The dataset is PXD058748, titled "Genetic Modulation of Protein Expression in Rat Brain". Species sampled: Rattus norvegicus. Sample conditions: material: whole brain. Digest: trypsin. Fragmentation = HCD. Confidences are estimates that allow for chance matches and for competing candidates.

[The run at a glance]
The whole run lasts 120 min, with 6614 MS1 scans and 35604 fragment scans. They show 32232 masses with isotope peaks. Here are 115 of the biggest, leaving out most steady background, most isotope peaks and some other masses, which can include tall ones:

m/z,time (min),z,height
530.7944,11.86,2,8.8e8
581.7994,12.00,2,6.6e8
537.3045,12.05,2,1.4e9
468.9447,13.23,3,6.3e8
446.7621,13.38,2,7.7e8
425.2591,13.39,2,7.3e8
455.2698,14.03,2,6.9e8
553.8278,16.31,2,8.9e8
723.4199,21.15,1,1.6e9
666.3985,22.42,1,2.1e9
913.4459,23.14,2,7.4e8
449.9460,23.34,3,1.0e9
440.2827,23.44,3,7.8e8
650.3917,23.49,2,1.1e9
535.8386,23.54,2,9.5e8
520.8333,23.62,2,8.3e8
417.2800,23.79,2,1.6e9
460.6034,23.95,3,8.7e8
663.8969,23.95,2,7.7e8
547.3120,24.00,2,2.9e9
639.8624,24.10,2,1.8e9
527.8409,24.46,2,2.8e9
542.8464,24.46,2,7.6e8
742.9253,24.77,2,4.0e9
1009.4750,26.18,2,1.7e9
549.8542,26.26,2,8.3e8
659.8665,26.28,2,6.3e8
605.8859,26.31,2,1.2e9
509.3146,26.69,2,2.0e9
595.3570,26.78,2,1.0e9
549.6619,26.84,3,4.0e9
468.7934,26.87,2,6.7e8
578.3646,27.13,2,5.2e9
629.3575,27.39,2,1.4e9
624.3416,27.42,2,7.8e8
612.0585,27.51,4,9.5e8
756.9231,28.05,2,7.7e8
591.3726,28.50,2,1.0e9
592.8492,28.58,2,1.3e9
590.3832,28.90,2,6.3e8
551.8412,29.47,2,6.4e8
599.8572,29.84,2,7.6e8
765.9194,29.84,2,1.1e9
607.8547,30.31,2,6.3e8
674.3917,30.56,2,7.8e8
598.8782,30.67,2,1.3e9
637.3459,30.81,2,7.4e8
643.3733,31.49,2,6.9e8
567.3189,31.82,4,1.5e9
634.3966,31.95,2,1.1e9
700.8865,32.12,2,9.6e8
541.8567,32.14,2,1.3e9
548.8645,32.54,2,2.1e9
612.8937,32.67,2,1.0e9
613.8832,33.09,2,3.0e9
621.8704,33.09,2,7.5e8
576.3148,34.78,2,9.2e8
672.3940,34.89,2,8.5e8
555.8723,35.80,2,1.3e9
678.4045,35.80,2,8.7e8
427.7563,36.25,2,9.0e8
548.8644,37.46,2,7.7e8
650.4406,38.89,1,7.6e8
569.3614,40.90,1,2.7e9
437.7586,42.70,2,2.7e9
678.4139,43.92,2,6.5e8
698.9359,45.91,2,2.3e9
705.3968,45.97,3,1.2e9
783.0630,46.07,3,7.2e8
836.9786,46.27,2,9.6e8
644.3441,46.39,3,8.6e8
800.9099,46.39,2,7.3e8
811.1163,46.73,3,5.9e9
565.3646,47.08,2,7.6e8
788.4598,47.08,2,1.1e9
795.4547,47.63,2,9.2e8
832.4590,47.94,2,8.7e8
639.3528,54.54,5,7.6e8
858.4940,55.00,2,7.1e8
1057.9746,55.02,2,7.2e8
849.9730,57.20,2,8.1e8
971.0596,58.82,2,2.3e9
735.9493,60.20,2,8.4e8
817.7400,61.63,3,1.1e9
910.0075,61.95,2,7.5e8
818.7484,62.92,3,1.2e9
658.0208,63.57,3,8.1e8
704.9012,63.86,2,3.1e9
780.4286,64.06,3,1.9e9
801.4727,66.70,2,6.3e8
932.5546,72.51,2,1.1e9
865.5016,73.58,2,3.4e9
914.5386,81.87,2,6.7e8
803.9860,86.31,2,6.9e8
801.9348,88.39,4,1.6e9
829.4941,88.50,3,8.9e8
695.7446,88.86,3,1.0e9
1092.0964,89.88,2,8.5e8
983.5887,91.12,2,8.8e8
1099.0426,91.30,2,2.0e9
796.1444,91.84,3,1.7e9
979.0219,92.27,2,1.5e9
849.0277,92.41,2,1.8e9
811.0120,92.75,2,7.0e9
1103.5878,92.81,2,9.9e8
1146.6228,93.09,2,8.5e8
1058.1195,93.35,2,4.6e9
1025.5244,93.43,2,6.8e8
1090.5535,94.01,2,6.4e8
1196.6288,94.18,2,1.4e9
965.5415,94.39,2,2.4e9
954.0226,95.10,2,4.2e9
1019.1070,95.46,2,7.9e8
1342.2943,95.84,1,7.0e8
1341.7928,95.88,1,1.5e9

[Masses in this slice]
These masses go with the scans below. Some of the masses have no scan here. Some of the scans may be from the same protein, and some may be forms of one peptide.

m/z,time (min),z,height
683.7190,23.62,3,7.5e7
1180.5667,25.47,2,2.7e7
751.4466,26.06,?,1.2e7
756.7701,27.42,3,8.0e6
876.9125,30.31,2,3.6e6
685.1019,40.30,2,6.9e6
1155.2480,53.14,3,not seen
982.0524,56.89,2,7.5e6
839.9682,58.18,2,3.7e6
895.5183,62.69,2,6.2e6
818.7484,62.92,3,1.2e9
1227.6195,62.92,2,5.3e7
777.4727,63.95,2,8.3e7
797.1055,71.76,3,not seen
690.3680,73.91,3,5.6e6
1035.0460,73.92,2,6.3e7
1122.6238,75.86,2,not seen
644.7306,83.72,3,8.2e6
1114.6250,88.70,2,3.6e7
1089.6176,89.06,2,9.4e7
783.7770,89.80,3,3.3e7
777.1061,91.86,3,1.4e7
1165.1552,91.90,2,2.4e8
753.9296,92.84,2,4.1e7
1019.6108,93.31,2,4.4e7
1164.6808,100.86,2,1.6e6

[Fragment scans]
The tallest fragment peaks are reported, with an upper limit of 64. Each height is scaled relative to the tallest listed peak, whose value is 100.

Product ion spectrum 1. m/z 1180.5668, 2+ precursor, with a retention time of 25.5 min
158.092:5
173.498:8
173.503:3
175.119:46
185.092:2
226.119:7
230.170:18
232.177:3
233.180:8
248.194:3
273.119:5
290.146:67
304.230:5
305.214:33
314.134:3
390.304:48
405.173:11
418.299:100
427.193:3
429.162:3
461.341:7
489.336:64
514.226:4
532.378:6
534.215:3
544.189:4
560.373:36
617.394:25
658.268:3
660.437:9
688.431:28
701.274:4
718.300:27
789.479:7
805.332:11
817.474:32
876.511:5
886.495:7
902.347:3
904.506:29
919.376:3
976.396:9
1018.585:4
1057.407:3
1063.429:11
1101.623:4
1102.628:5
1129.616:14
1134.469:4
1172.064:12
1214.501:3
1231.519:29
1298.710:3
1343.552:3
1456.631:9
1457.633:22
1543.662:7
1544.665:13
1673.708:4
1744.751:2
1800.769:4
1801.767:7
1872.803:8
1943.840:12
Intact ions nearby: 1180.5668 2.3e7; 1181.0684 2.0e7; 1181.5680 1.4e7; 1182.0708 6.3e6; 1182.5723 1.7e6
Assigned peaks: 418.299 [b1] | 290.146 [y2] | 489.336 [b2] | 390.304 [a1] | 175.119 [y1] | 560.373 [b3] | 305.214 [cleaved tag] | 817.474 [b6] | 904.506 [b7] | 1231.519 [y12] | 688.431 [b5] | 718.300 [y6] | 617.394 [b4] | 1129.616 [b9] | 1544.665 [y15 M+1] | 1172.064 [prec-NH3^2] | 805.332 [y7] | 405.173 [y3] | 1063.429 [y10] | 1456.631 [y14] | 976.396 [y9] | 660.437 [a5] | 226.119 [int PQ] | 461.341 [a2] | 789.479 [a6] | 886.495 [b7-H2O] | 1543.662 [y15] | 1801.767 [y18 M+1] | 532.378 [a3] | 876.511 [a7] | 158.092 [y1-NH3] | 1102.628 [a9 M+1] | 273.119 [y2-NH3] | 1134.469 [y11] | 701.274 [y6-NH3] | 544.189 [int PSEDD] | 1101.623 [a9] | 1800.769 [y18] | 514.226 [int PASGNS] | 1214.501 [y12-NH3] | 902.347 [y8-NH3] | 427.193 [int PASGN] | 534.215 [y4] | 429.162 [int PSED] | 919.376 [y8] | 314.134 [int ESP] | 185.092 [int SP]
Possible peptides:
- (tmtpro)-LAAGAESPQPASGNSPSEDDR (very strong)
Protein: Protein kinase C epsilon type (Prkce, P09216)

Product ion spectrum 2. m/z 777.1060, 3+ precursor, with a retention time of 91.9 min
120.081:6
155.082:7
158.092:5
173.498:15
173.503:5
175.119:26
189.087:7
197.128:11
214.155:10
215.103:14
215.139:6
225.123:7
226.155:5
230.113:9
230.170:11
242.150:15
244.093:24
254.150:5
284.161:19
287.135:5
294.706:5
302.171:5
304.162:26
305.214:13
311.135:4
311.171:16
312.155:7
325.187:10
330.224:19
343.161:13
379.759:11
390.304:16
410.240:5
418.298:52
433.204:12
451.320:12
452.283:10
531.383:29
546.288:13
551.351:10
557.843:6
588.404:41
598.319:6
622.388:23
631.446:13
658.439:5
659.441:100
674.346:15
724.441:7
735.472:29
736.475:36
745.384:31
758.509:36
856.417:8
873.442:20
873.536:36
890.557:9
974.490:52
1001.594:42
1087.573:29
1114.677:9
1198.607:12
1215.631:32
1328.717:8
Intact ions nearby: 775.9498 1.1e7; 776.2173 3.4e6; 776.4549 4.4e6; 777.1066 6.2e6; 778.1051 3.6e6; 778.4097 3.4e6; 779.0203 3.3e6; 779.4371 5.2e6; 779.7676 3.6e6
Assigned peaks: 659.441 [b4] | 418.298 [b1] | 974.490 [y8] | 1001.594 [b7] | 588.404 [b3] | 873.536 [b6] | 758.509 [b5] | 1215.631 [y10] | 745.384 [y6] | 531.383 [b2] | 1087.573 [y9] | 175.119 [y1] | 304.162 [y2] | 244.093 [int DQ] | 873.442 [y7] | 390.304 [a1] | 242.150 [int QI] | 674.346 [y5] | 215.103 [int VD] | 631.446 [a4] | 305.214 [cleaved tag] | 546.288 [y4] | 343.161 [int VDQ] | 433.204 [y3] | 1198.607 [y10-NH3] | 197.128 [int LT-H2O] | 214.155 [int QI-CO] | 230.113 [int TQ] | 1114.677 [b8] | 856.417 [y7-NH3] | 1328.717 [y11] | 215.139 [int LT] | 158.092 [y1-NH3] | 287.135 [y2-NH3]
Possible peptides:
- (tmtpro)-IIGAVDQIQLTQAQLEER (very strong)
Protein: Caveolae-associated protein 1 (Cavin1, P85125)

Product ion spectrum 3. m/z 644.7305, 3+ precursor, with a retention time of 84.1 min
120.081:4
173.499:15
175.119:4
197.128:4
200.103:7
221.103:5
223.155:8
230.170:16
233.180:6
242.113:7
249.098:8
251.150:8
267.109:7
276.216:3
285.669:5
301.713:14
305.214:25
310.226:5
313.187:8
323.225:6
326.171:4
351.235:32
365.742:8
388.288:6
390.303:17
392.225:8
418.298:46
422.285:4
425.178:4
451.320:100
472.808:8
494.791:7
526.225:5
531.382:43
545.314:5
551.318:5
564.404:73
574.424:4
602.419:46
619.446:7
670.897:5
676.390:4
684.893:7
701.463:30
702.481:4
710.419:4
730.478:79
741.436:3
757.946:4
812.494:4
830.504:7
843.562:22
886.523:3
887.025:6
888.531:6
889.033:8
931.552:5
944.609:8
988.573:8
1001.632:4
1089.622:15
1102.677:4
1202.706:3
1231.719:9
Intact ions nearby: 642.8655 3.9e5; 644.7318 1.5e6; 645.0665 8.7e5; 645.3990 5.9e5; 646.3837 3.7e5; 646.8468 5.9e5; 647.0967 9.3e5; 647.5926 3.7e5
Assigned peaks: 451.320 [y1] | 730.478 [b4] | 564.404 [y2] | 418.298 [b1] | 602.419 [b3] | 531.382 [b2] | 351.235 [y3^2] | 701.463 [y3] | 305.214 [cleaved tag] | 843.562 [b5] | 390.303 [a1] | 1089.622 [y7] | 1231.719 [b9] | 988.573 [y6] | 944.609 [b6] | 223.155 [int HL-CO] | 313.187 [int LAQ] | 251.150 [int HL] | 249.098 [int EH-H2O] | 200.103 [int AQ] | 684.893 [b10^2] | 830.504 [y4] | 267.109 [int EH] | 494.791 [y6^2] | 931.552 [y5] | 545.314 [y7^2] | 1001.632 [b7] | 757.946 [y11^2] | 702.481 [a4] | 574.424 [a3] | 425.178 [int GTEH] | 1102.677 [b8] | 812.494 [y4-H2O] | 1202.706 [y8] | 741.436 [b11^2]
Possible peptides:
- (tmtpro)-ILAQITGTEHLK(tmtpro) (very strong)
Protein: PDZ and LIM domain protein 5 (Pdlim5, Q62920)

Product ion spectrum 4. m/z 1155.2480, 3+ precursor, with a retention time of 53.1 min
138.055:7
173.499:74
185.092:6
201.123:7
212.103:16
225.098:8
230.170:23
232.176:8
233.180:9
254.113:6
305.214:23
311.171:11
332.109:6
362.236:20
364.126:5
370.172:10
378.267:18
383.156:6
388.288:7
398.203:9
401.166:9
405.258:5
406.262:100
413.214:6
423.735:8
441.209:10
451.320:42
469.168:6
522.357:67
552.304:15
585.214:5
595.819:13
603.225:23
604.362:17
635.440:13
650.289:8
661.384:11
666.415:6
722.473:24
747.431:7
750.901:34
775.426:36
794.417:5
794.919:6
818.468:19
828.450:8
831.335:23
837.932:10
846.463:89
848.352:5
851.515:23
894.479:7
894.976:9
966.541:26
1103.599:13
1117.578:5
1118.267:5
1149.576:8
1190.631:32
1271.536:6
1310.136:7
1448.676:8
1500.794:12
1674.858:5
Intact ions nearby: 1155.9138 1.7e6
Assigned peaks: 406.262 [b1] | 846.463 [b6] | 522.357 [y2] | 451.320 [y1] | 775.426 [b5] | 750.901 [y11^2] | 1190.631 [y8] | 966.541 [y6] | 722.473 [y4] | 305.214 [cleaved tag] | 851.515 [y5] | 603.225 [int PSSESD] | 818.468 [a6] | 378.267 [a1] | 604.362 [b3] | 212.103 [int PN] | 552.304 [y7^2] | 595.819 [y8^2] | 1103.599 [y7] | 635.440 [y3] | 1500.794 [y11] | 661.384 [b4] | 311.171 [int PNV] | 370.172 [int PTGN] | 441.209 [int PTGNA] | 837.932 [y13^2] | 398.203 [int SPNV] | 401.166 [int PSSE] | 894.976 [y14^2 M+1] | 1448.676 [b12] | 650.289 [int PNVSHD] | 1149.576 [prec-NH3^3] | 225.098 [int SH] | 828.450 [b6-H2O] | 201.123 [int IS] | 894.479 [y14^2] | 747.431 [a5] | 185.092 [int PS] | 794.919 [y12^2 M+1] | 469.168 [int SHDE] | 332.109 [int ESD] | 1117.578 [b9] | 794.417 [y12^2] | 1674.858 [y13]
Possible peptides:
- (tmtpro)-TPTGNAPSSESDIDISSPNVSHDESIAK(tmtpro) (very strong)
Protein: Histone acetyltransferase KAT7 (Kat7, Q810T5)

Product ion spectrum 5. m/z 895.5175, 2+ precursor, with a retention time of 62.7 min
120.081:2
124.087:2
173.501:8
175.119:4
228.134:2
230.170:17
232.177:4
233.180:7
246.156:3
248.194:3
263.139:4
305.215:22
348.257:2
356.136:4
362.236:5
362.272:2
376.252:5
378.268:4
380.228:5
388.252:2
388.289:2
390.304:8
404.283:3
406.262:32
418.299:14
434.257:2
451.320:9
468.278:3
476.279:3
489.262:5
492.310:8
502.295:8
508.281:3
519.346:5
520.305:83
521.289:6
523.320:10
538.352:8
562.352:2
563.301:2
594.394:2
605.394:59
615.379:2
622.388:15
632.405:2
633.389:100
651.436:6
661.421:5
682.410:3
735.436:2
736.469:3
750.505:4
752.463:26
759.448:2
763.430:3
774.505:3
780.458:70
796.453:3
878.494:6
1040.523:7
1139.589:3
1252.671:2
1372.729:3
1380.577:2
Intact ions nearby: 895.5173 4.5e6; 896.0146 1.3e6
Assigned peaks: 305.215 [cleaved tag] | 418.299 [b1] | 451.320 [y1] | 390.304 [a1] | 538.352 [y2] | 1040.523 [b6] | 651.436 [y3] | 519.346 [b2] | 750.505 [y4] | 1139.589 [b7] | 682.410 [b3] | 796.453 [b4] | 1372.729 [y9] | 1252.671 [b8]
Possible peptides:
- (tmtpro)-ITYNEDVLSK(tmtpro) (strong)
Protein: E3 ubiquitin-protein ligase ZNRF2 (Znrf2, M0RBD9)

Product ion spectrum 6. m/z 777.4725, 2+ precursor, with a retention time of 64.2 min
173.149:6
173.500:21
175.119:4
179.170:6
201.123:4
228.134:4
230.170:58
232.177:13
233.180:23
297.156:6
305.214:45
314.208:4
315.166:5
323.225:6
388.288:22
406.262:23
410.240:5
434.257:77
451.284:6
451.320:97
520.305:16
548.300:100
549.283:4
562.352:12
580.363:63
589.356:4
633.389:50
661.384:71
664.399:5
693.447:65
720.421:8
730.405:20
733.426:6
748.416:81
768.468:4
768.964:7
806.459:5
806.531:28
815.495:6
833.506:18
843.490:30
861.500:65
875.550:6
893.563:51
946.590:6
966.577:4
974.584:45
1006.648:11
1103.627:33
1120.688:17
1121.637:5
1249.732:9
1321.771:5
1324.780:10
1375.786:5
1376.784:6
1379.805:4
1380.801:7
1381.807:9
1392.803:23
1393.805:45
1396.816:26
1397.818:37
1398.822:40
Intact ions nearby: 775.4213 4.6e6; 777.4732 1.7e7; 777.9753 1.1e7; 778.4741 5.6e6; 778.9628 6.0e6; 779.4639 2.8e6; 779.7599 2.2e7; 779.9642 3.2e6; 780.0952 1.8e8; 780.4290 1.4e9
Assigned peaks: 548.300 [b2] | 451.320 [y1] | 748.416 [b4] | 434.257 [b1] | 661.384 [b3] | 861.500 [b5] | 693.447 [y3] | 580.363 [y2] | 893.563 [y5] | 633.389 [a3] | 305.214 [cleaved tag] | 974.584 [b6] | 1103.627 [b7] | 843.490 [b5-H2O] | 806.531 [y4] | 406.262 [a1] | 730.405 [b4-H2O] | 833.506 [a5] | 1120.688 [y7] | 520.305 [a2] | 562.352 [y2-H2O] | 1006.648 [y6] | 720.421 [a4] | 768.964 [prec-NH3^2] | 946.590 [a6] | 875.550 [y5-H2O] | 297.156 [int NIS-H2O] | 315.166 [int NIS] | 768.468 [prec-H2O^2] | 201.123 [int IS] | 228.134 [int NI] | 314.208 [int ISL]
Possible peptides:
- (tmtpro)-ENISLLEK(tmtpro) (very strong)
Protein: Early endosome antigen 1 (Eea1, A0A8I6AIN6)

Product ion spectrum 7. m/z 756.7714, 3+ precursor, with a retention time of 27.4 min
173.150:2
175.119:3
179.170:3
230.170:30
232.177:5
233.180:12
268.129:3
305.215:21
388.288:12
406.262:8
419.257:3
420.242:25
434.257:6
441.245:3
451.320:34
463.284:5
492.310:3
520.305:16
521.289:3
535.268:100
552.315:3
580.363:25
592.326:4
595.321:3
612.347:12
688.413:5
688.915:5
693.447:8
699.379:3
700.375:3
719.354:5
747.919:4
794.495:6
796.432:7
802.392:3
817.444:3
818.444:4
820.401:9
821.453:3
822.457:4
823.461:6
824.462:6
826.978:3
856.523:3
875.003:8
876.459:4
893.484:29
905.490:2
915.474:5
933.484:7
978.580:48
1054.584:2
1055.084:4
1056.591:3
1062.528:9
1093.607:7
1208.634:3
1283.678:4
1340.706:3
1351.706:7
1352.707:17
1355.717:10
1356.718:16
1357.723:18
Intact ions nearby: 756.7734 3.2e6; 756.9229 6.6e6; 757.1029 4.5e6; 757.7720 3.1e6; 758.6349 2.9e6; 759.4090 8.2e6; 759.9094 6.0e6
Assigned peaks: 893.484 [y9] | 305.215 [cleaved tag] | 520.305 [b2] | 612.347 [y6] | 406.262 [b1] | 875.003 [y14^2] | 796.432 [y8] | 688.915 [b7^2 M+1] | 688.413 [b7^2] | 876.459 [y9-NH3] | 595.321 [y6-NH3] | 175.119 [y1] | 492.310 [a2] | 699.379 [y7]
Possible peptides:
- (tmtpro)-TNPPTQK(tmtpro)PPSPPVSGR (strong)
Protein: Abl interactor 1 (Abi1, Q9QZM5)
Likely interfering peptide: (tmtpro)-DDPSTIEK(tmtpro), 2+, precursor 756.92. Ions: 451.320 [y1] | 535.268 [b2] | 580.363 [y2] | 693.447 [y3] | 719.354 [b4] | 794.495 [y4] | 820.401 [b5] | 933.484 [b6] | 978.580 [y6] | 1062.528 [b7] | 1093.607 [y7]

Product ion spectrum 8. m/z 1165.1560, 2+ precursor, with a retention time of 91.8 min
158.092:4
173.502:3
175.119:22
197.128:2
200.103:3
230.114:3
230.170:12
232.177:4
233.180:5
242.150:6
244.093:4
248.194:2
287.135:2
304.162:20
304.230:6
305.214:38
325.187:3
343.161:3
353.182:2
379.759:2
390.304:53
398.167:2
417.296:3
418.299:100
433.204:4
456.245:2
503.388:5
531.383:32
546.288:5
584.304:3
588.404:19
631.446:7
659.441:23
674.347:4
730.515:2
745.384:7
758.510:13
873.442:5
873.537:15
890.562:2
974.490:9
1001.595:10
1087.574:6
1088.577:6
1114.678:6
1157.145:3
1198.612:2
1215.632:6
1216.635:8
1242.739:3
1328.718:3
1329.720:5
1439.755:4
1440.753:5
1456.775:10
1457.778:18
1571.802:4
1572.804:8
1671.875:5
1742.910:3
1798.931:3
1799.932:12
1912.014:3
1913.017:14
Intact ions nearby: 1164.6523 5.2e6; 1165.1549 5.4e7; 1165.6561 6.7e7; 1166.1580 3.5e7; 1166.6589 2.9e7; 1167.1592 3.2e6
Same neutral mass as scan 2, at another charge and at about the same time. Shared peaks include scan 2's y4, y5, y6, y7, y8, y9, y10 and y11.
Assigned peaks: 418.299 [b1] | 390.304 [a1] | 305.214 [cleaved tag] | 531.383 [b2] | 659.441 [b4] | 175.119 [y1] | 304.162 [y2] | 588.404 [b3] | 873.537 [b6] | 758.510 [b5] | 1001.595 [b7] | 1456.775 [y12] | 974.490 [y8] | 1216.635 [y10 M+1] | 631.446 [a4] | 745.384 [y6] | 242.150 [int QI] | 1215.632 [y10] | 1088.577 [y9 M+1] | 1114.678 [b8] | 1087.574 [y9] | 503.388 [a2] | 546.288 [y4] | 1329.720 [y11 M+1] | 873.442 [y7] | 1440.753 [y12-NH3 M+1] | 244.093 [int DQ] | 1439.755 [y12-NH3] | 433.204 [y3] | 674.347 [y5] | 1571.802 [y13] | 158.092 [y1-NH3] | 1328.718 [y11] | 1798.931 [y16] | 1242.739 [b9] | 1912.014 [y17] | 343.161 [int VDQ] | 200.103 [int QA] | 230.114 [int TQ] | 730.515 [a5] | 287.135 [y2-NH3] | 1198.612 [y10-NH3] | 456.245 [int VDQI]
Possible peptides:
- (tmtpro)-IIGAVDQIQLTQAQLEER (very strong)
Protein: Caveolae-associated protein 1 (Cavin1, P85125)

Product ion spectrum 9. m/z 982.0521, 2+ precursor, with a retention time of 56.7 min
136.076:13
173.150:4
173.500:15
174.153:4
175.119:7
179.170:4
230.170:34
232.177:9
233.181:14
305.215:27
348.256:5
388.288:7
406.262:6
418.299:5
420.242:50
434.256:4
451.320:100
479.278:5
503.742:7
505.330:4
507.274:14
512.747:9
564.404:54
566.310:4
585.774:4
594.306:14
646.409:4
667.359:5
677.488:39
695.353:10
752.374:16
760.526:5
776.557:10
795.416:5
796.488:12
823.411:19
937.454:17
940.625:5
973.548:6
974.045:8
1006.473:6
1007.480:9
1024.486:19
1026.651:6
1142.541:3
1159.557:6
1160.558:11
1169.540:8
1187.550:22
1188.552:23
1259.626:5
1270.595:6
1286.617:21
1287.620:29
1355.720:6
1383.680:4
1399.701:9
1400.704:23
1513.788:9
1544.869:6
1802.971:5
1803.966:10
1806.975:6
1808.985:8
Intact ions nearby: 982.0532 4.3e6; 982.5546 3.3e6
Assigned peaks: 451.320 [y1] | 564.404 [y2] | 420.242 [b1] | 677.488 [y3] | 1287.620 [b10 M+1] | 305.215 [cleaved tag] | 1188.552 [b9 M+1] | 1187.550 [b9] | 1286.617 [b10] | 823.411 [b6] | 1024.486 [b8] | 937.454 [b7] | 752.374 [b5] | 507.274 [b2] | 594.306 [b3] | 136.076 [Imm-Y] | 695.353 [b4] | 776.557 [y4] | 1399.701 [b11] | 1169.540 [b9-H2O] | 974.045 [prec-NH3^2 M+1] | 1006.473 [b8-H2O] | 1026.651 [y6] | 973.548 [prec-NH3^2] | 1159.557 [a9] | 795.416 [a6] | 479.278 [a2] | 667.359 [a4] | 566.310 [a3]
Possible peptides:
- (tmtpro)-DSSTGANSYVIIK(tmtpro) (very strong)
Protein: Calpain-5 (Capn5, G3V7U6)

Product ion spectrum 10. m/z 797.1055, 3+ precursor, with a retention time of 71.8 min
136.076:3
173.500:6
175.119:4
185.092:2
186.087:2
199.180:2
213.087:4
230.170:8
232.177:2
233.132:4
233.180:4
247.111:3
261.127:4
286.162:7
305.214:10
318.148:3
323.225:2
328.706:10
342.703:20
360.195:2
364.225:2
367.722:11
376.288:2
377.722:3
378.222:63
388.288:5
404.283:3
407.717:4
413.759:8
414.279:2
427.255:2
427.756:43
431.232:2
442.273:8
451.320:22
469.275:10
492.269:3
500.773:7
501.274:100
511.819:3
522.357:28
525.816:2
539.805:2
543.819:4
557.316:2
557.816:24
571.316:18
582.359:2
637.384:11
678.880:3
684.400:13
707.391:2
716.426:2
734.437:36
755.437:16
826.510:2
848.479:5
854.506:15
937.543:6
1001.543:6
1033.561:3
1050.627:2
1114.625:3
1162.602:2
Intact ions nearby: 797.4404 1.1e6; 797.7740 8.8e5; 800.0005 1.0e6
Assigned peaks: 501.274 [b6^2] | 378.222 [b4^2] | 427.756 [b5^2] | 734.437 [y4] | 522.357 [y2] | 557.816 [b7^2] | 451.320 [y1] | 342.703 [b3^2] | 571.316 [b2] | 755.437 [b4] | 854.506 [b5] | 684.400 [b3] | 367.722 [y4^2] | 637.384 [y3] | 305.214 [cleaved tag] | 442.273 [b1] | 286.162 [b2^2] | 1001.543 [b6] | 937.543 [b6-CH4SO] | 848.479 [y5] | 261.127 [int M(ox)L] | 233.132 [int M(ox)L-CO] | 213.087 [int PD] | 1033.561 [y8] | 247.111 [int VM(ox)] | 318.148 [int AVM(ox)] | 492.269 [b6-H2O^2] | 678.880 [b9^2] | 1114.625 [b7] | 716.426 [y4-H2O] | 826.510 [a5] | 185.092 [int PD-CO] | 1050.627 [b7-CH4SO] | 186.087 [int AN] | 707.391 [b10^2] | 1162.602 [y9] | 414.279 [a1] | 360.195 [int VM(ox)L] | 431.232 [int IAVM(ox)]
Possible peptides:
- (tmtpro)-HEIAVM(ox)LLEGGANPDAK(tmtpro) (very strong)
Protein: 26S proteasome non-ATPase regulatory subunit 10 (Psmd10, Q9Z2X3)

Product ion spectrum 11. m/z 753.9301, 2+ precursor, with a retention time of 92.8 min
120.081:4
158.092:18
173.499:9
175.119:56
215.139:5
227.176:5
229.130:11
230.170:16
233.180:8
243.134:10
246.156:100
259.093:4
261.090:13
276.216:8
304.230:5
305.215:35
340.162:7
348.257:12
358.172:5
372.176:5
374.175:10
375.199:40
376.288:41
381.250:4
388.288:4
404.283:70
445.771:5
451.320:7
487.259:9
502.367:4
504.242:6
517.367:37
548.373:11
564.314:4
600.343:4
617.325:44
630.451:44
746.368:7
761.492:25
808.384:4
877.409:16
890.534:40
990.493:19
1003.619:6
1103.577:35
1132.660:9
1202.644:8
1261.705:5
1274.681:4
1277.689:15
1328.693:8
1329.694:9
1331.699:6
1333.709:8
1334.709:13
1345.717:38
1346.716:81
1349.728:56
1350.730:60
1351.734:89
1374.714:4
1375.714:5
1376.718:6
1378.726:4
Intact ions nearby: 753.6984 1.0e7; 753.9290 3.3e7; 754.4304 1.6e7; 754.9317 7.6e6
Assigned peaks: 246.156 [y2] | 404.283 [b1] | 175.119 [y1] | 630.451 [b3] | 617.325 [y5] | 376.288 [a1] | 890.534 [b5] | 375.199 [y3] | 517.367 [b2] | 305.215 [cleaved tag] | 1103.577 [y9] | 761.492 [b4] | 990.493 [y8] | 158.092 [y1-NH3] | 877.409 [y7] | 261.090 [int ME] | 229.130 [y2-NH3] | 243.134 [int EL] | 374.175 [int LME] | 487.259 [int LLME] | 1132.660 [b7] | 746.368 [y6] | 1003.619 [b6] | 504.242 [y4] | 372.176 [int ELE] | 358.172 [y3-NH3] | 1261.705 [b8] | 227.176 [int LL] | 215.139 [int EL-CO] | 259.093 [int EE]
Possible peptides:
- (tmtpro)-VLLMELEEAR (very strong)
Protein: Nucleoprotein TPR (Tpr, F1MA98)

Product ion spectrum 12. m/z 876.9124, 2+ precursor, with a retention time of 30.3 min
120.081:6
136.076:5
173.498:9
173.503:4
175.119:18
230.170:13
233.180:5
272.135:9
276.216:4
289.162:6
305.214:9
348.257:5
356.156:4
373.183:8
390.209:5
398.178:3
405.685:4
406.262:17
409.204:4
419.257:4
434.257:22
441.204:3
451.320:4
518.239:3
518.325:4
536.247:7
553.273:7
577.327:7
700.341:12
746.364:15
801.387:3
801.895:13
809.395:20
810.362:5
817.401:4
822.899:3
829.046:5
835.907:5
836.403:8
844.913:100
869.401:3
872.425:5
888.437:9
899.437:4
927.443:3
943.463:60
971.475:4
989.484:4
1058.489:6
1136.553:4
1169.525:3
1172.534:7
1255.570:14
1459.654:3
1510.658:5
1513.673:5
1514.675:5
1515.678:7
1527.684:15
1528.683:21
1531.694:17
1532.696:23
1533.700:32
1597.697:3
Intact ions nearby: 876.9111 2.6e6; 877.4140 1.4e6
Assigned peaks: 844.913 [prec-CH4SO^2] | 943.463 [y8] | 434.257 [b1] | 175.119 [y1] | 406.262 [a1] | 746.364 [b4-CH4SO] | 1255.570 [y11-CH4SO] | 700.341 [y5] | 888.437 [b6-CH4SO] | 305.214 [cleaved tag] | 272.135 [y2-NH3] | 373.183 [y3-NH3] | 1172.534 [y10] | 553.273 [y4] | 536.247 [y4-NH3] | 289.162 [y2] | 1058.489 [y9] | 120.081 [Imm-F] | 810.362 [b4] | 136.076 [Imm-Y] | 872.425 [y7] | 390.209 [y3] | 1136.553 [b8-CH4SO] | 817.401 [b5-CH4SO] | 989.484 [b7-CH4SO] | 801.387 [y6]
Possible peptides:
- (tmtpro)-EM(ox)NDAATFYTNR (very strong)
Protein: Adenylyl cyclase-associated protein 2 (Cap2, P52481)

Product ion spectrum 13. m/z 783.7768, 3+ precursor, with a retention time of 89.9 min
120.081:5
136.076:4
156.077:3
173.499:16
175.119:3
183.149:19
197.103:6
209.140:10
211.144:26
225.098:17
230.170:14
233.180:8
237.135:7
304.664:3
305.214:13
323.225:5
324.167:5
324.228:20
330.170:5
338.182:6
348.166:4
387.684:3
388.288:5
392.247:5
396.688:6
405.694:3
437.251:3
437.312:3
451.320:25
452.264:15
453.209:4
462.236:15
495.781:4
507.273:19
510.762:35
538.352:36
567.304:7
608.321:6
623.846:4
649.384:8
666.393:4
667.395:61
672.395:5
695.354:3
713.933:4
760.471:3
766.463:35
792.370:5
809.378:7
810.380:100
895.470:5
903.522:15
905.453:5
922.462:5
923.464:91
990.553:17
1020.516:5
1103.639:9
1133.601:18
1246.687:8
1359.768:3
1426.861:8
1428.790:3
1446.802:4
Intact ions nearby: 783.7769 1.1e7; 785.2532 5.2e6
Assigned peaks: 810.380 [b5] | 923.464 [b6] | 667.395 [y3] | 538.352 [y2] | 766.463 [y4] | 211.144 [int IP] | 451.320 [y1] | 324.228 [int IPL] | 507.273 [b2] | 183.149 [int IP-CO] | 1133.601 [b8] | 990.553 [y6] | 225.098 [int SH] | 903.522 [y5] | 452.264 [y5^2] | 305.214 [cleaved tag] | 209.140 [int HV-CO] | 1103.639 [y7] | 1246.687 [b9] | 1426.861 [y10] | 649.384 [y3-H2O] | 237.135 [int HV] | 338.182 [int LSH] | 197.103 [int SH-CO] | 608.321 [b3] | 895.470 [a6] | 792.370 [b5-H2O] | 1020.516 [b7] | 392.247 [b1] | 324.167 [int SHV] | 905.453 [b6-H2O] | 495.781 [y6^2] | 453.209 [int SHVE] | 1446.802 [b11] | 713.933 [y10^2] | 437.312 [int IPLL] | 695.354 [b4] | 1359.768 [b10] | 437.251 [int LSHV] | 1428.790 [b11-H2O]
Possible peptides:
- (tmtpro)-SDTSDIPLLLSHVESK(tmtpro) (very strong)
Protein: Family with sequence similarity 98, member B (Fam98b, D4AE02)

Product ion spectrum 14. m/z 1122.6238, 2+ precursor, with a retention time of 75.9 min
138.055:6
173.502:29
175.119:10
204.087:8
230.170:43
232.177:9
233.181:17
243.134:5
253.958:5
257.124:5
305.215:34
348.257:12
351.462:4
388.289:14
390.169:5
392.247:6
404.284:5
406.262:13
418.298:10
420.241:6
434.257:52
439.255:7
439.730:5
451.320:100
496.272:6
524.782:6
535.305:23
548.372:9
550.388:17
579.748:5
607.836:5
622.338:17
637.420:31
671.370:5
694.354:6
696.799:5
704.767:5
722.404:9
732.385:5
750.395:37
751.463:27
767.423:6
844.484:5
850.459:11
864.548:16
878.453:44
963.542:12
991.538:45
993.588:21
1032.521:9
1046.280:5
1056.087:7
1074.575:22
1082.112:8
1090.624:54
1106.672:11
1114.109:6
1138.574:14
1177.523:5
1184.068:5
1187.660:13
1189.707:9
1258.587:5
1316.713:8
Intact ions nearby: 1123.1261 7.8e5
Assigned peaks: 451.320 [y1] | 1090.624 [prec-CH4SO^2] | 434.257 [b1] | 991.538 [b6] | 878.453 [b5] | 750.395 [b4] | 305.215 [cleaved tag] | 637.420 [y3] | 751.463 [y4] | 535.305 [b2] | 1074.575 [b7-CH4SO] | 993.588 [y6] | 622.338 [b3] | 550.388 [y2] | 864.548 [y5] | 1138.574 [b7] | 1187.660 [b8-CH4SO] | 406.262 [a1] | 963.542 [a6] | 1106.672 [y7] | 850.459 [a5] | 1189.707 [y8-CH4SO] | 722.404 [a4] | 1114.109 [prec-NH3^2] | 243.134 [int IE] | 257.124 [int QQ] | 732.385 [b4-H2O] | 390.169 [int M(ox)IE]
Possible peptides:
- (tmtpro)-ETSQQLM(ox)IELNSVK(tmtpro) (very strong)
Protein: Early endosome antigen 1 (Eea1, A0A8I6AIN6)

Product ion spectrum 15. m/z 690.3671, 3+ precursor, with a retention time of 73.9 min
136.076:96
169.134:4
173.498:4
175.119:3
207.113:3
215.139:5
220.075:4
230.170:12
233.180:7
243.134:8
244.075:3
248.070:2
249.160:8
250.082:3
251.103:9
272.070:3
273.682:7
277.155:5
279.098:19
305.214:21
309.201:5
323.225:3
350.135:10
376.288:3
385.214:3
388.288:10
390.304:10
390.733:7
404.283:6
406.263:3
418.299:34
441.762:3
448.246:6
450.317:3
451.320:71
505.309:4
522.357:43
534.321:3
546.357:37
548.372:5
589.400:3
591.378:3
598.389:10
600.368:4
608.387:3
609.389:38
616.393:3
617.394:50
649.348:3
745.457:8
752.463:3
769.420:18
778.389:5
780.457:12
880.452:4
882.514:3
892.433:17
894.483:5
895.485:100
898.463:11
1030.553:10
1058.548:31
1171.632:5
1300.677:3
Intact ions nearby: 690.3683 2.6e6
Assigned peaks: 895.485 [b5] | 136.076 [Imm-Y] | 451.320 [y1] | 617.394 [b3] | 522.357 [y2] | 609.389 [y3] | 546.357 [b2] | 418.299 [b1] | 1058.548 [b6] | 305.214 [cleaved tag] | 279.098 [int YD] | 769.420 [y4] | 780.457 [b4] | 898.463 [y5] | 350.135 [int AYD] | 1030.553 [a6] | 390.304 [a1] | 251.103 [int YD-CO] | 249.160 [int YL-CO] | 243.134 [int LE] | 1171.632 [b7] | 277.155 [int YL] | 215.139 [int LE-CO] | 220.075 [int C(cam)S-CO] | 880.452 [y5-H2O] | 600.368 [b3-NH3] | 752.463 [a4] | 385.214 [y4^2] | 589.400 [a3] | 591.378 [y3-H2O] | 1300.677 [b8] | 248.070 [int C(cam)S]
Possible peptides:
- (tmtpro)-IQAYDYLEC(cam)SAK(tmtpro) (very strong)
Protein: Rho-related GTP-binding protein RhoB (Rhob, P62747)

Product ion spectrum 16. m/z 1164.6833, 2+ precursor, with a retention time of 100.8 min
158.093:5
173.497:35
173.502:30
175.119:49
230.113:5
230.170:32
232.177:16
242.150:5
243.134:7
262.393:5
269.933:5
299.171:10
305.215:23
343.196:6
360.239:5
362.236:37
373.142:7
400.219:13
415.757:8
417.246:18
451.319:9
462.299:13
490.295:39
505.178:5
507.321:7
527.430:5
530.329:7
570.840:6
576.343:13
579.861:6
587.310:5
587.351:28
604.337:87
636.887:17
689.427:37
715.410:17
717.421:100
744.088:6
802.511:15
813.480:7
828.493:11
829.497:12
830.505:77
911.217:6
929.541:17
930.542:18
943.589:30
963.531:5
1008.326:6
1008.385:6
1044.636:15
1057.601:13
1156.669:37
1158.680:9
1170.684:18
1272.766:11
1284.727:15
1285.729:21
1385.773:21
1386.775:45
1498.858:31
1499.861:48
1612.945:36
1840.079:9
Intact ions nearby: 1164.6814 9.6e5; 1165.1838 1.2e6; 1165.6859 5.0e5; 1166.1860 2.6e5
Assigned peaks: 717.421 [b4] | 604.337 [b3] | 830.505 [b5] | 175.119 [y1] | 1499.861 [y13 M+1] | 490.295 [b2] | 362.236 [b1] | 689.427 [a4] | 1498.858 [y13] | 943.589 [b6] | 587.351 [y5] | 305.215 [cleaved tag] | 1285.729 [y11 M+1] | 1385.773 [y12] | 1170.684 [y10] | 930.542 [y8 M+1] | 417.246 [y3] | 929.541 [y8] | 715.410 [y6] | 1284.727 [y11] | 1044.636 [b7] | 802.511 [a5] | 576.343 [a3] | 400.219 [y3-NH3] | 462.299 [a2] | 1057.601 [y9] | 828.493 [y7] | 299.171 [int IQG] | 1158.680 [b8] | 243.134 [int LE] | 813.480 [b5-NH3] | 530.329 [y4] | 343.196 [int LQT] | 230.113 [int QT] | 242.150 [int LQ] | 587.310 [b3-NH3] | 158.093 [y1-NH3]
Possible peptides:
- (tmtpro)-GQNLLLTNLQTIQGILER (very strong)
Protein: Nucleoprotein TPR (Tpr, F1MA98)

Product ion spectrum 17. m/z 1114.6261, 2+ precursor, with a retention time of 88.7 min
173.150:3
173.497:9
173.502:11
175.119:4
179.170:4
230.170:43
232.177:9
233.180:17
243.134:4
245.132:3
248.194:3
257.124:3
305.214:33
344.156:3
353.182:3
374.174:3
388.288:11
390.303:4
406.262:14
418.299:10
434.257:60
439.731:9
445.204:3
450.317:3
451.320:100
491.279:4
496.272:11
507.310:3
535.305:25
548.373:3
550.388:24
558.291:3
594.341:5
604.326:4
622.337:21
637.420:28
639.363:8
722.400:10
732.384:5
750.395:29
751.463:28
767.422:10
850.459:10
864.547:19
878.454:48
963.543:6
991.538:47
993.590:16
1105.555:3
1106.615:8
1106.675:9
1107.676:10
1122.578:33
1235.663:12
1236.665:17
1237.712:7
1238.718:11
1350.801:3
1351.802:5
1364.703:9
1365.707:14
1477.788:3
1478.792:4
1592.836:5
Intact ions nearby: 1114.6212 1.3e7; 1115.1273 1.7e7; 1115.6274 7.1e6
Relative to scan 14, this peptide measures about 16.00 Da lighter. Shared peaks include that scan's b6, y1, y2, y3, y4, y5, y6 and y7. Shifted by that mass: scan 14's b7 to 1122.578.
Assigned peaks: 451.320 [y1] | 434.257 [b1] | 878.454 [b5] | 991.538 [b6] | 1122.578 [b7] | 305.214 [cleaved tag] | 750.395 [b4] | 637.420 [y3] | 751.463 [y4] | 535.305 [b2] | 550.388 [y2] | 622.337 [b3] | 864.547 [y5] | 1236.665 [b8 M+1] | 993.590 [y6] | 406.262 [a1] | 1365.707 [b9 M+1] | 1235.663 [b8] | 722.400 [a4] | 1107.676 [y7 M+1] | 850.459 [a5] | 1106.675 [y7] | 1364.703 [b9] | 1237.712 [y8] | 963.543 [a6] | 732.384 [b4-H2O] | 594.341 [a3] | 604.326 [b3-H2O] | 243.134 [int IE] | 1478.792 [b10 M+1] | 507.310 [a2] | 374.174 [int MIE] | 1105.555 [b7-NH3] | 245.132 [int LM] | 1350.801 [y9] | 344.156 [int SQQ] | 445.204 [int TSQQ] | 257.124 [int QQ] | 1477.788 [b10]
Possible peptides:
- (tmtpro)-ETSQQLMIELNSVK(tmtpro) (very strong)
Protein: Early endosome antigen 1 (Eea1, A0A8I6AIN6)

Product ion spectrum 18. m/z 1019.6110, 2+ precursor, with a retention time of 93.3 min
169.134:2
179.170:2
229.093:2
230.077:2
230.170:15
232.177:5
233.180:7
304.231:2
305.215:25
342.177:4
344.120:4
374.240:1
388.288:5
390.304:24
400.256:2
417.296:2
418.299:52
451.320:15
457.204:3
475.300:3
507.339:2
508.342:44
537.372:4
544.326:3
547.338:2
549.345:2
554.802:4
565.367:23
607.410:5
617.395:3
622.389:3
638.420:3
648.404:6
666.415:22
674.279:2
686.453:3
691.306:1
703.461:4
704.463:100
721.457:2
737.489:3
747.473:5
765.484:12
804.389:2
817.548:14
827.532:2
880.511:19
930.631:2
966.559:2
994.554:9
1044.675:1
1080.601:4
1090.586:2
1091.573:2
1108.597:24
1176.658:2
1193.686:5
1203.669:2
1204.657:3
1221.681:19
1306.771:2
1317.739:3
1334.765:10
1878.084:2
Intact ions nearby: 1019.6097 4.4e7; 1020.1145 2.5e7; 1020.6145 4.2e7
Assigned peaks: 704.463 [y4] | 418.299 [b1] | 508.342 [y2] | 305.215 [cleaved tag] | 390.304 [a1] | 1108.597 [b7] | 565.367 [b2] | 666.415 [b3] | 880.511 [b5] | 1221.681 [b8] | 451.320 [y1] | 817.548 [y5] | 765.484 [b4] | 1334.765 [b9] | 994.554 [b6] | 648.404 [b3-H2O] | 607.410 [y3] | 747.473 [b4-H2O] | 1193.686 [a8] | 537.372 [a2] | 342.177 [int NNL] | 344.120 [int DNN] | 1080.601 [a7] | 737.489 [a4] | 457.204 [int DNNL] | 1317.739 [b9-NH3] | 686.453 [y4-H2O] | 638.420 [a3] | 1204.657 [b8-NH3] | 930.631 [y6] | 230.077 [int DN] | 229.093 [int NN] | 1091.573 [b7-NH3] | 966.559 [a6] | 1090.586 [b7-H2O] | 1306.771 [a9] | 1203.669 [b8-H2O] | 1044.675 [y7]
Possible peptides:
- (tmtpro)-IFTVDNNLLPVGK(tmtpro) (very strong)
Protein: Complement C3 (C3, P01026)

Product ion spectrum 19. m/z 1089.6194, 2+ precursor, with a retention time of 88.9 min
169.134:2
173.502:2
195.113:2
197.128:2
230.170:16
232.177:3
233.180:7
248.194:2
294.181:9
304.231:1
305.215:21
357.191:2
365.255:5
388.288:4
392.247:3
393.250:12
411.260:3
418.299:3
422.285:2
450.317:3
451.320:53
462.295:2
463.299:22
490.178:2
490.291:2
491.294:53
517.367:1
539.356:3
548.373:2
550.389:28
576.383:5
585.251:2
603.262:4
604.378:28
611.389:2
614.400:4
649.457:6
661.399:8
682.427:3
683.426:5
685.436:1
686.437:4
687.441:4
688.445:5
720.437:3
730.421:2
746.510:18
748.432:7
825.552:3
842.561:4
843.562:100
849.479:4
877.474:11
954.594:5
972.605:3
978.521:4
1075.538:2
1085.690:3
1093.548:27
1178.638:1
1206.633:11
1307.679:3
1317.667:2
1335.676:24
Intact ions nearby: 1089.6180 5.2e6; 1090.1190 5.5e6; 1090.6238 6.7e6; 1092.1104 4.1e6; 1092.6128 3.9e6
Assigned peaks: 843.562 [y5] | 491.294 [b1] | 451.320 [y1] | 550.389 [y2] | 604.378 [b2] | 1093.548 [b7] | 1335.676 [b9] | 463.299 [a1] | 305.215 [cleaved tag] | 746.510 [y4] | 393.250 [int PPVV] | 1206.633 [b8] | 877.474 [b5] | 294.181 [int PPV] | 661.399 [b3] | 748.432 [b4] | 649.457 [y3] | 576.383 [a2] | 954.594 [y6-H2O] | 978.521 [b6] | 849.479 [a5] | 1307.679 [a9] | 972.605 [y6] | 1085.690 [y7] | 720.437 [a4] | 1317.667 [b9-H2O] | 1075.538 [b7-H2O] | 169.134 [int PV-CO] | 197.128 [int PV] | 195.113 [int PP] | 730.421 [b4-H2O] | 1178.638 [a8]
Possible peptides:
- (tmtpro)-WIGSETDLEPPVVK(tmtpro) (very strong)
Protein: Protein phosphatase 1 regulatory subunit 12A (Ppp1r12a, Q10728)

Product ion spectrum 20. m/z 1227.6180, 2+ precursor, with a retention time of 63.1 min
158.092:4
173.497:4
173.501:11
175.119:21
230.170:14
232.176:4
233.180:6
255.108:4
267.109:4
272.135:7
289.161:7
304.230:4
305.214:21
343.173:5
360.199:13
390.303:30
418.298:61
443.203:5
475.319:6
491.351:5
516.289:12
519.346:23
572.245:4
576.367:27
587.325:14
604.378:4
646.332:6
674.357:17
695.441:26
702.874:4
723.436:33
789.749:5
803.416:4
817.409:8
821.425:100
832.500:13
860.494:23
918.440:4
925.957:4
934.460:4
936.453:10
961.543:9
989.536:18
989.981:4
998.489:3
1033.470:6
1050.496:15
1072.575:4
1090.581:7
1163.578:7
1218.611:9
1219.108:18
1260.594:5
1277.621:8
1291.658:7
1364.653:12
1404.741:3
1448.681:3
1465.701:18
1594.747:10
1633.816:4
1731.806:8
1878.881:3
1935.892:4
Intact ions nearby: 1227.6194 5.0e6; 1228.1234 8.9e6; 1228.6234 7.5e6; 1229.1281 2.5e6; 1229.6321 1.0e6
Assigned peaks: 821.425 [y8] | 418.298 [b1] | 723.436 [b4] | 390.303 [a1] | 576.367 [b3] | 695.441 [a4] | 519.346 [b2] | 860.494 [b5] | 175.119 [y1] | 305.214 [cleaved tag] | 1219.108 [prec-NH3^2] | 989.536 [b6] | 1465.701 [y14] | 674.357 [y7] | 1050.496 [y10] | 587.325 [y6] | 832.500 [a5] | 360.199 [y3] | 1364.653 [y13] | 516.289 [y5] | 1594.747 [y15] | 936.453 [y9] | 1218.611 [prec-H2O^2] | 961.543 [a6] | 1277.621 [y12] | 1731.806 [y16] | 817.409 [b12^2] | 1090.581 [b7] | 1163.578 [y11] | 1291.658 [b9] | 272.135 [y2-NH3] | 289.161 [y2] | 1033.470 [y10-NH3] | 343.173 [y3-NH3] | 1260.594 [y12-NH3] | 443.203 [int TGFH] | 491.351 [a2] | 1633.816 [b12] | 989.981 [b16-NH3^2] | 918.440 [y9-H2O] | 158.092 [y1-NH3] | 1072.575 [b7-H2O] | 702.874 [b10^2] | 1935.892 [y18] | 267.109 [int HE] | 803.416 [y8-H2O] | 934.460 [b14^2] | 1448.681 [y14-NH3] | 1404.741 [b10] | 998.489 [b16^2] | 1878.881 [y17]
Possible peptides:
- (tmtpro)-LTGFHETSNINDFSAGVANR (very strong)
Protein: Glutamine synthetase (Glul, P09606)

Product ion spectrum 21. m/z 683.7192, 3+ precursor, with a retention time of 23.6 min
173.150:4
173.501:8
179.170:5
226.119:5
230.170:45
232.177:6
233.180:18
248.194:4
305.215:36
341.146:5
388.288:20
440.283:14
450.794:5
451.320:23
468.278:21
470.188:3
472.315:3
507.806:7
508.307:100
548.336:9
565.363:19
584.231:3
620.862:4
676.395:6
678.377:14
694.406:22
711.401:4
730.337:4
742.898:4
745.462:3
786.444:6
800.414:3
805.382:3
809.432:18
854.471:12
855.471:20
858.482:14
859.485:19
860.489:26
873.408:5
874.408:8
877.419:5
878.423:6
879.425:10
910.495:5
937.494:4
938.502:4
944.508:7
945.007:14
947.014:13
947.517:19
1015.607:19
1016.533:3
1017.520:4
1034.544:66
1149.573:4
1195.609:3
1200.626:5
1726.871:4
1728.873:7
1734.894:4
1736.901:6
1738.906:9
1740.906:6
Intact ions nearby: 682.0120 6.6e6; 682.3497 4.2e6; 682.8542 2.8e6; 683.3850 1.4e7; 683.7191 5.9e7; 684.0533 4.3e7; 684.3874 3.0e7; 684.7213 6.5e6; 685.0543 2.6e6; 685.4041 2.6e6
Assigned peaks: 508.307 [b3^2] | 1034.544 [y6] | 305.215 [cleaved tag] | 451.320 [y1] | 694.406 [y3] | 468.278 [b1] | 565.363 [y2] | 1015.607 [b3] | 809.432 [y4] | 678.377 [b6^2] | 440.283 [a1] | 548.336 [y2-NH3] | 676.395 [y3-H2O] | 341.146 [int DPQ] | 226.119 [int PQ] | 450.794 [b2^2] | 1149.573 [y7] | 742.898 [b7^2] | 938.502 [y5 M+1] | 1017.520 [y6-NH3] | 937.494 [y5] | 620.862 [b5^2] | 1016.533 [y6-H2O] | 584.231 [int PQDEN] | 470.188 [int PQDE]
Possible peptides:
- (tmtpro)-YK(tmtpro)DPQDENK(tmtpro) (very strong)
Protein: DCN1-like protein (Dcun1d1, A0A8I5ZYZ4)

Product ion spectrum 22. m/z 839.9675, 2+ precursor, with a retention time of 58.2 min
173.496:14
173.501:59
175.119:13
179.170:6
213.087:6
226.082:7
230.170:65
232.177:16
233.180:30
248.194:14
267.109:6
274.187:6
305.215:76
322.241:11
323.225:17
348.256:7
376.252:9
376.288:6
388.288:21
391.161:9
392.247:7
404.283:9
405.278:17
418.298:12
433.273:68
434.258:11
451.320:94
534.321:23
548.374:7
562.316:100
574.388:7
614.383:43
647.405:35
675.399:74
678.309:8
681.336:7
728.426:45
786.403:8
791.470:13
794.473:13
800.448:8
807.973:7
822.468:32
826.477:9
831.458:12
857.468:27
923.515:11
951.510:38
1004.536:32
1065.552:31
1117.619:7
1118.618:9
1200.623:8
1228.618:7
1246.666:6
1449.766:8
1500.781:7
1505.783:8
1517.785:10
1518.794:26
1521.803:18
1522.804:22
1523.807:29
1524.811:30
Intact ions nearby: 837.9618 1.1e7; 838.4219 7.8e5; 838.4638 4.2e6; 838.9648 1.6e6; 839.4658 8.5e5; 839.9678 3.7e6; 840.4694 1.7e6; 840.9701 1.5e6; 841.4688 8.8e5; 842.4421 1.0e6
Assigned peaks: 562.316 [b2] | 451.320 [y1] | 305.215 [cleaved tag] | 675.399 [b3] | 433.273 [b1] | 728.426 [y3] | 614.383 [y2] | 951.510 [b5] | 647.405 [a3] | 1004.536 [y5] | 822.468 [b4] | 1065.552 [b6] | 857.468 [y4] | 534.321 [a2] | 405.278 [a1] | 794.473 [a4] | 831.458 [prec-NH3^2] | 923.515 [a5] | 391.161 [int FEN] | 1118.618 [y6 M+1] | 1200.623 [a7] | 1117.619 [y6] | 1228.618 [b7] | 1246.666 [y7]
Possible peptides:
- (tmtpro)-QEIFENYK(tmtpro) (very strong)
Protein: Nucleoprotein TPR (Tpr, F1MA98)

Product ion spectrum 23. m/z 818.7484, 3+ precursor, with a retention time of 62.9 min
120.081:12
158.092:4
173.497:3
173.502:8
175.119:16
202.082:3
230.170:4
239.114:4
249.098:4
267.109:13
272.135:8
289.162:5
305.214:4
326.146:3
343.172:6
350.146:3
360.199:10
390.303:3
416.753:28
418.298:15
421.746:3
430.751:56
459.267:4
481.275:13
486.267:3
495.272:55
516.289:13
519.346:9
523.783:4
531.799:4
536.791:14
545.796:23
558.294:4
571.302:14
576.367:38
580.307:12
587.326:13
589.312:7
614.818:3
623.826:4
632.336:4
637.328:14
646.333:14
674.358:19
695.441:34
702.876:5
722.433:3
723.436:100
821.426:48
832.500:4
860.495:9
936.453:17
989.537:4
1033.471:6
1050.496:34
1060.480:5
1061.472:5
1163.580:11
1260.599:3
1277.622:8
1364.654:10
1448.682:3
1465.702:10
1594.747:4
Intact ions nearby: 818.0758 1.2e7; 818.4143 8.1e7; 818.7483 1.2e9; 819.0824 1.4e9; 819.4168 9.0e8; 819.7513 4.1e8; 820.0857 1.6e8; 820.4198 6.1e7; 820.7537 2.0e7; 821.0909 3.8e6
Same neutral mass as scan 20, at another charge and at about the same time. Recurring here: scan 20's y8, y9, y10, y11, y12, y13, y14 and y15.
Assigned peaks: 723.436 [b4] | 430.751 [b5^2] | 495.272 [b6^2] | 821.426 [y8] | 576.367 [b3] | 695.441 [a4] | 1050.496 [y10] | 545.796 [b7^2] | 674.358 [y7] | 936.453 [y9] | 175.119 [y1] | 418.298 [b1] | 536.791 [b7-H2O^2] | 637.328 [b9-H2O^2] | 646.333 [b9^2] | 267.109 [int HE] | 516.289 [y5] | 587.326 [y6] | 120.081 [Imm-F] | 580.307 [b8-H2O^2] | 1163.580 [y11] | 1364.654 [y13] | 360.199 [y3] | 1465.702 [y14] | 860.495 [b5] | 519.346 [b2] | 272.135 [y2-NH3] | 1277.622 [y12] | 589.312 [b8^2] | 343.172 [y3-NH3] | 1033.471 [y10-NH3] | 289.162 [y2] | 702.876 [b10^2] | 832.500 [a5] | 1594.747 [y15] | 989.537 [b6] | 249.098 [int HE-H2O] | 305.214 [cleaved tag] | 239.114 [int HE-CO] | 158.092 [y1-NH3] | 459.267 [y4] | 390.303 [a1] | 202.082 [int SN] | 1448.682 [y14-NH3] | 1260.599 [y12-NH3] | 421.746 [b5-H2O^2] | 486.267 [b6-H2O^2]
Possible peptides:
- (tmtpro)-LTGFHETSNINDFSAGVANR (very strong)
Protein: Glutamine synthetase (Glul, P09606)

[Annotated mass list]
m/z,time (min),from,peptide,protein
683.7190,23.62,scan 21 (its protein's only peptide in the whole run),(tmtpro)-YK(tmtpro)DPQDENK(tmtpro),Dcun1d1 (rests on one peptide)
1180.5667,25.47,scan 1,(tmtpro)-LAAGAESPQPASGNSPSEDDR,Prkce
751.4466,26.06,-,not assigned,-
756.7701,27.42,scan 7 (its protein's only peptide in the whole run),(tmtpro)-TNPPTQK(tmtpro)PPSPPVSGR,Abi1 (rests on one peptide)
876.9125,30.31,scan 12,(tmtpro)-EM(ox)NDAATFYTNR,Cap2
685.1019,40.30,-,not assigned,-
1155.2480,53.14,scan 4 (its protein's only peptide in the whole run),(tmtpro)-TPTGNAPSSESDIDISSPNVSHDESIAK(tmtpro),Kat7 (rests on one peptide)
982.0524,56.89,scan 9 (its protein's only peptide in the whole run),(tmtpro)-DSSTGANSYVIIK(tmtpro),Capn5 (rests on one peptide)
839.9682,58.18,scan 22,(tmtpro)-QEIFENYK(tmtpro),Tpr
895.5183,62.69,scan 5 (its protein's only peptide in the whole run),(tmtpro)-ITYNEDVLSK(tmtpro),Znrf2 (rests on one peptide)
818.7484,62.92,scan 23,(tmtpro)-LTGFHETSNINDFSAGVANR,Glul
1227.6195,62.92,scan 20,(tmtpro)-LTGFHETSNINDFSAGVANR,Glul
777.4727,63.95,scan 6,(tmtpro)-ENISLLEK(tmtpro),Eea1
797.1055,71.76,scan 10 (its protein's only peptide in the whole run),(tmtpro)-HEIAVM(ox)LLEGGANPDAK(tmtpro),Psmd10 (rests on one peptide)
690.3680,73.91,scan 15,(tmtpro)-IQAYDYLEC(cam)SAK(tmtpro),Rhob
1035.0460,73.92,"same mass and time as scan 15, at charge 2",(tmtpro)-IQAYDYLEC(cam)SAK(tmtpro),Rhob
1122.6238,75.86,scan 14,(tmtpro)-ETSQQLM(ox)IELNSVK(tmtpro),Eea1
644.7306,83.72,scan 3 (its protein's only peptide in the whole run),(tmtpro)-ILAQITGTEHLK(tmtpro),Pdlim5 (rests on one peptide)
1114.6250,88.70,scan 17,(tmtpro)-ETSQQLMIELNSVK(tmtpro),Eea1
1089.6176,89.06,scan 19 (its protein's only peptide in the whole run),(tmtpro)-WIGSETDLEPPVVK(tmtpro),Ppp1r12a (rests on one peptide)
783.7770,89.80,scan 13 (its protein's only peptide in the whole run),(tmtpro)-SDTSDIPLLLSHVESK(tmtpro),Fam98b (rests on one peptide)
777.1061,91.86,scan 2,(tmtpro)-IIGAVDQIQLTQAQLEER,Cavin1
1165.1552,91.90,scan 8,(tmtpro)-IIGAVDQIQLTQAQLEER,Cavin1
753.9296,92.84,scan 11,(tmtpro)-VLLMELEEAR,Tpr
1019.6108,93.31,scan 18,(tmtpro)-IFTVDNNLLPVGK(tmtpro),C3
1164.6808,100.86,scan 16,(tmtpro)-GQNLLLTNLQTIQGILER,Tpr

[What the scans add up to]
- Scans 6, 14 and 17: 2 peptides of Early endosome antigen 1 (Eea1, A0A8I6AIN6). These scans cover residues 684-691 and 1071-1084 of its 1558 residues.
- Scans 11, 16 and 22: 3 peptides of Nucleoprotein TPR (Tpr, F1MA98). These scans cover residues 502-511, 676-683 and 811-828 of its 2360 residues.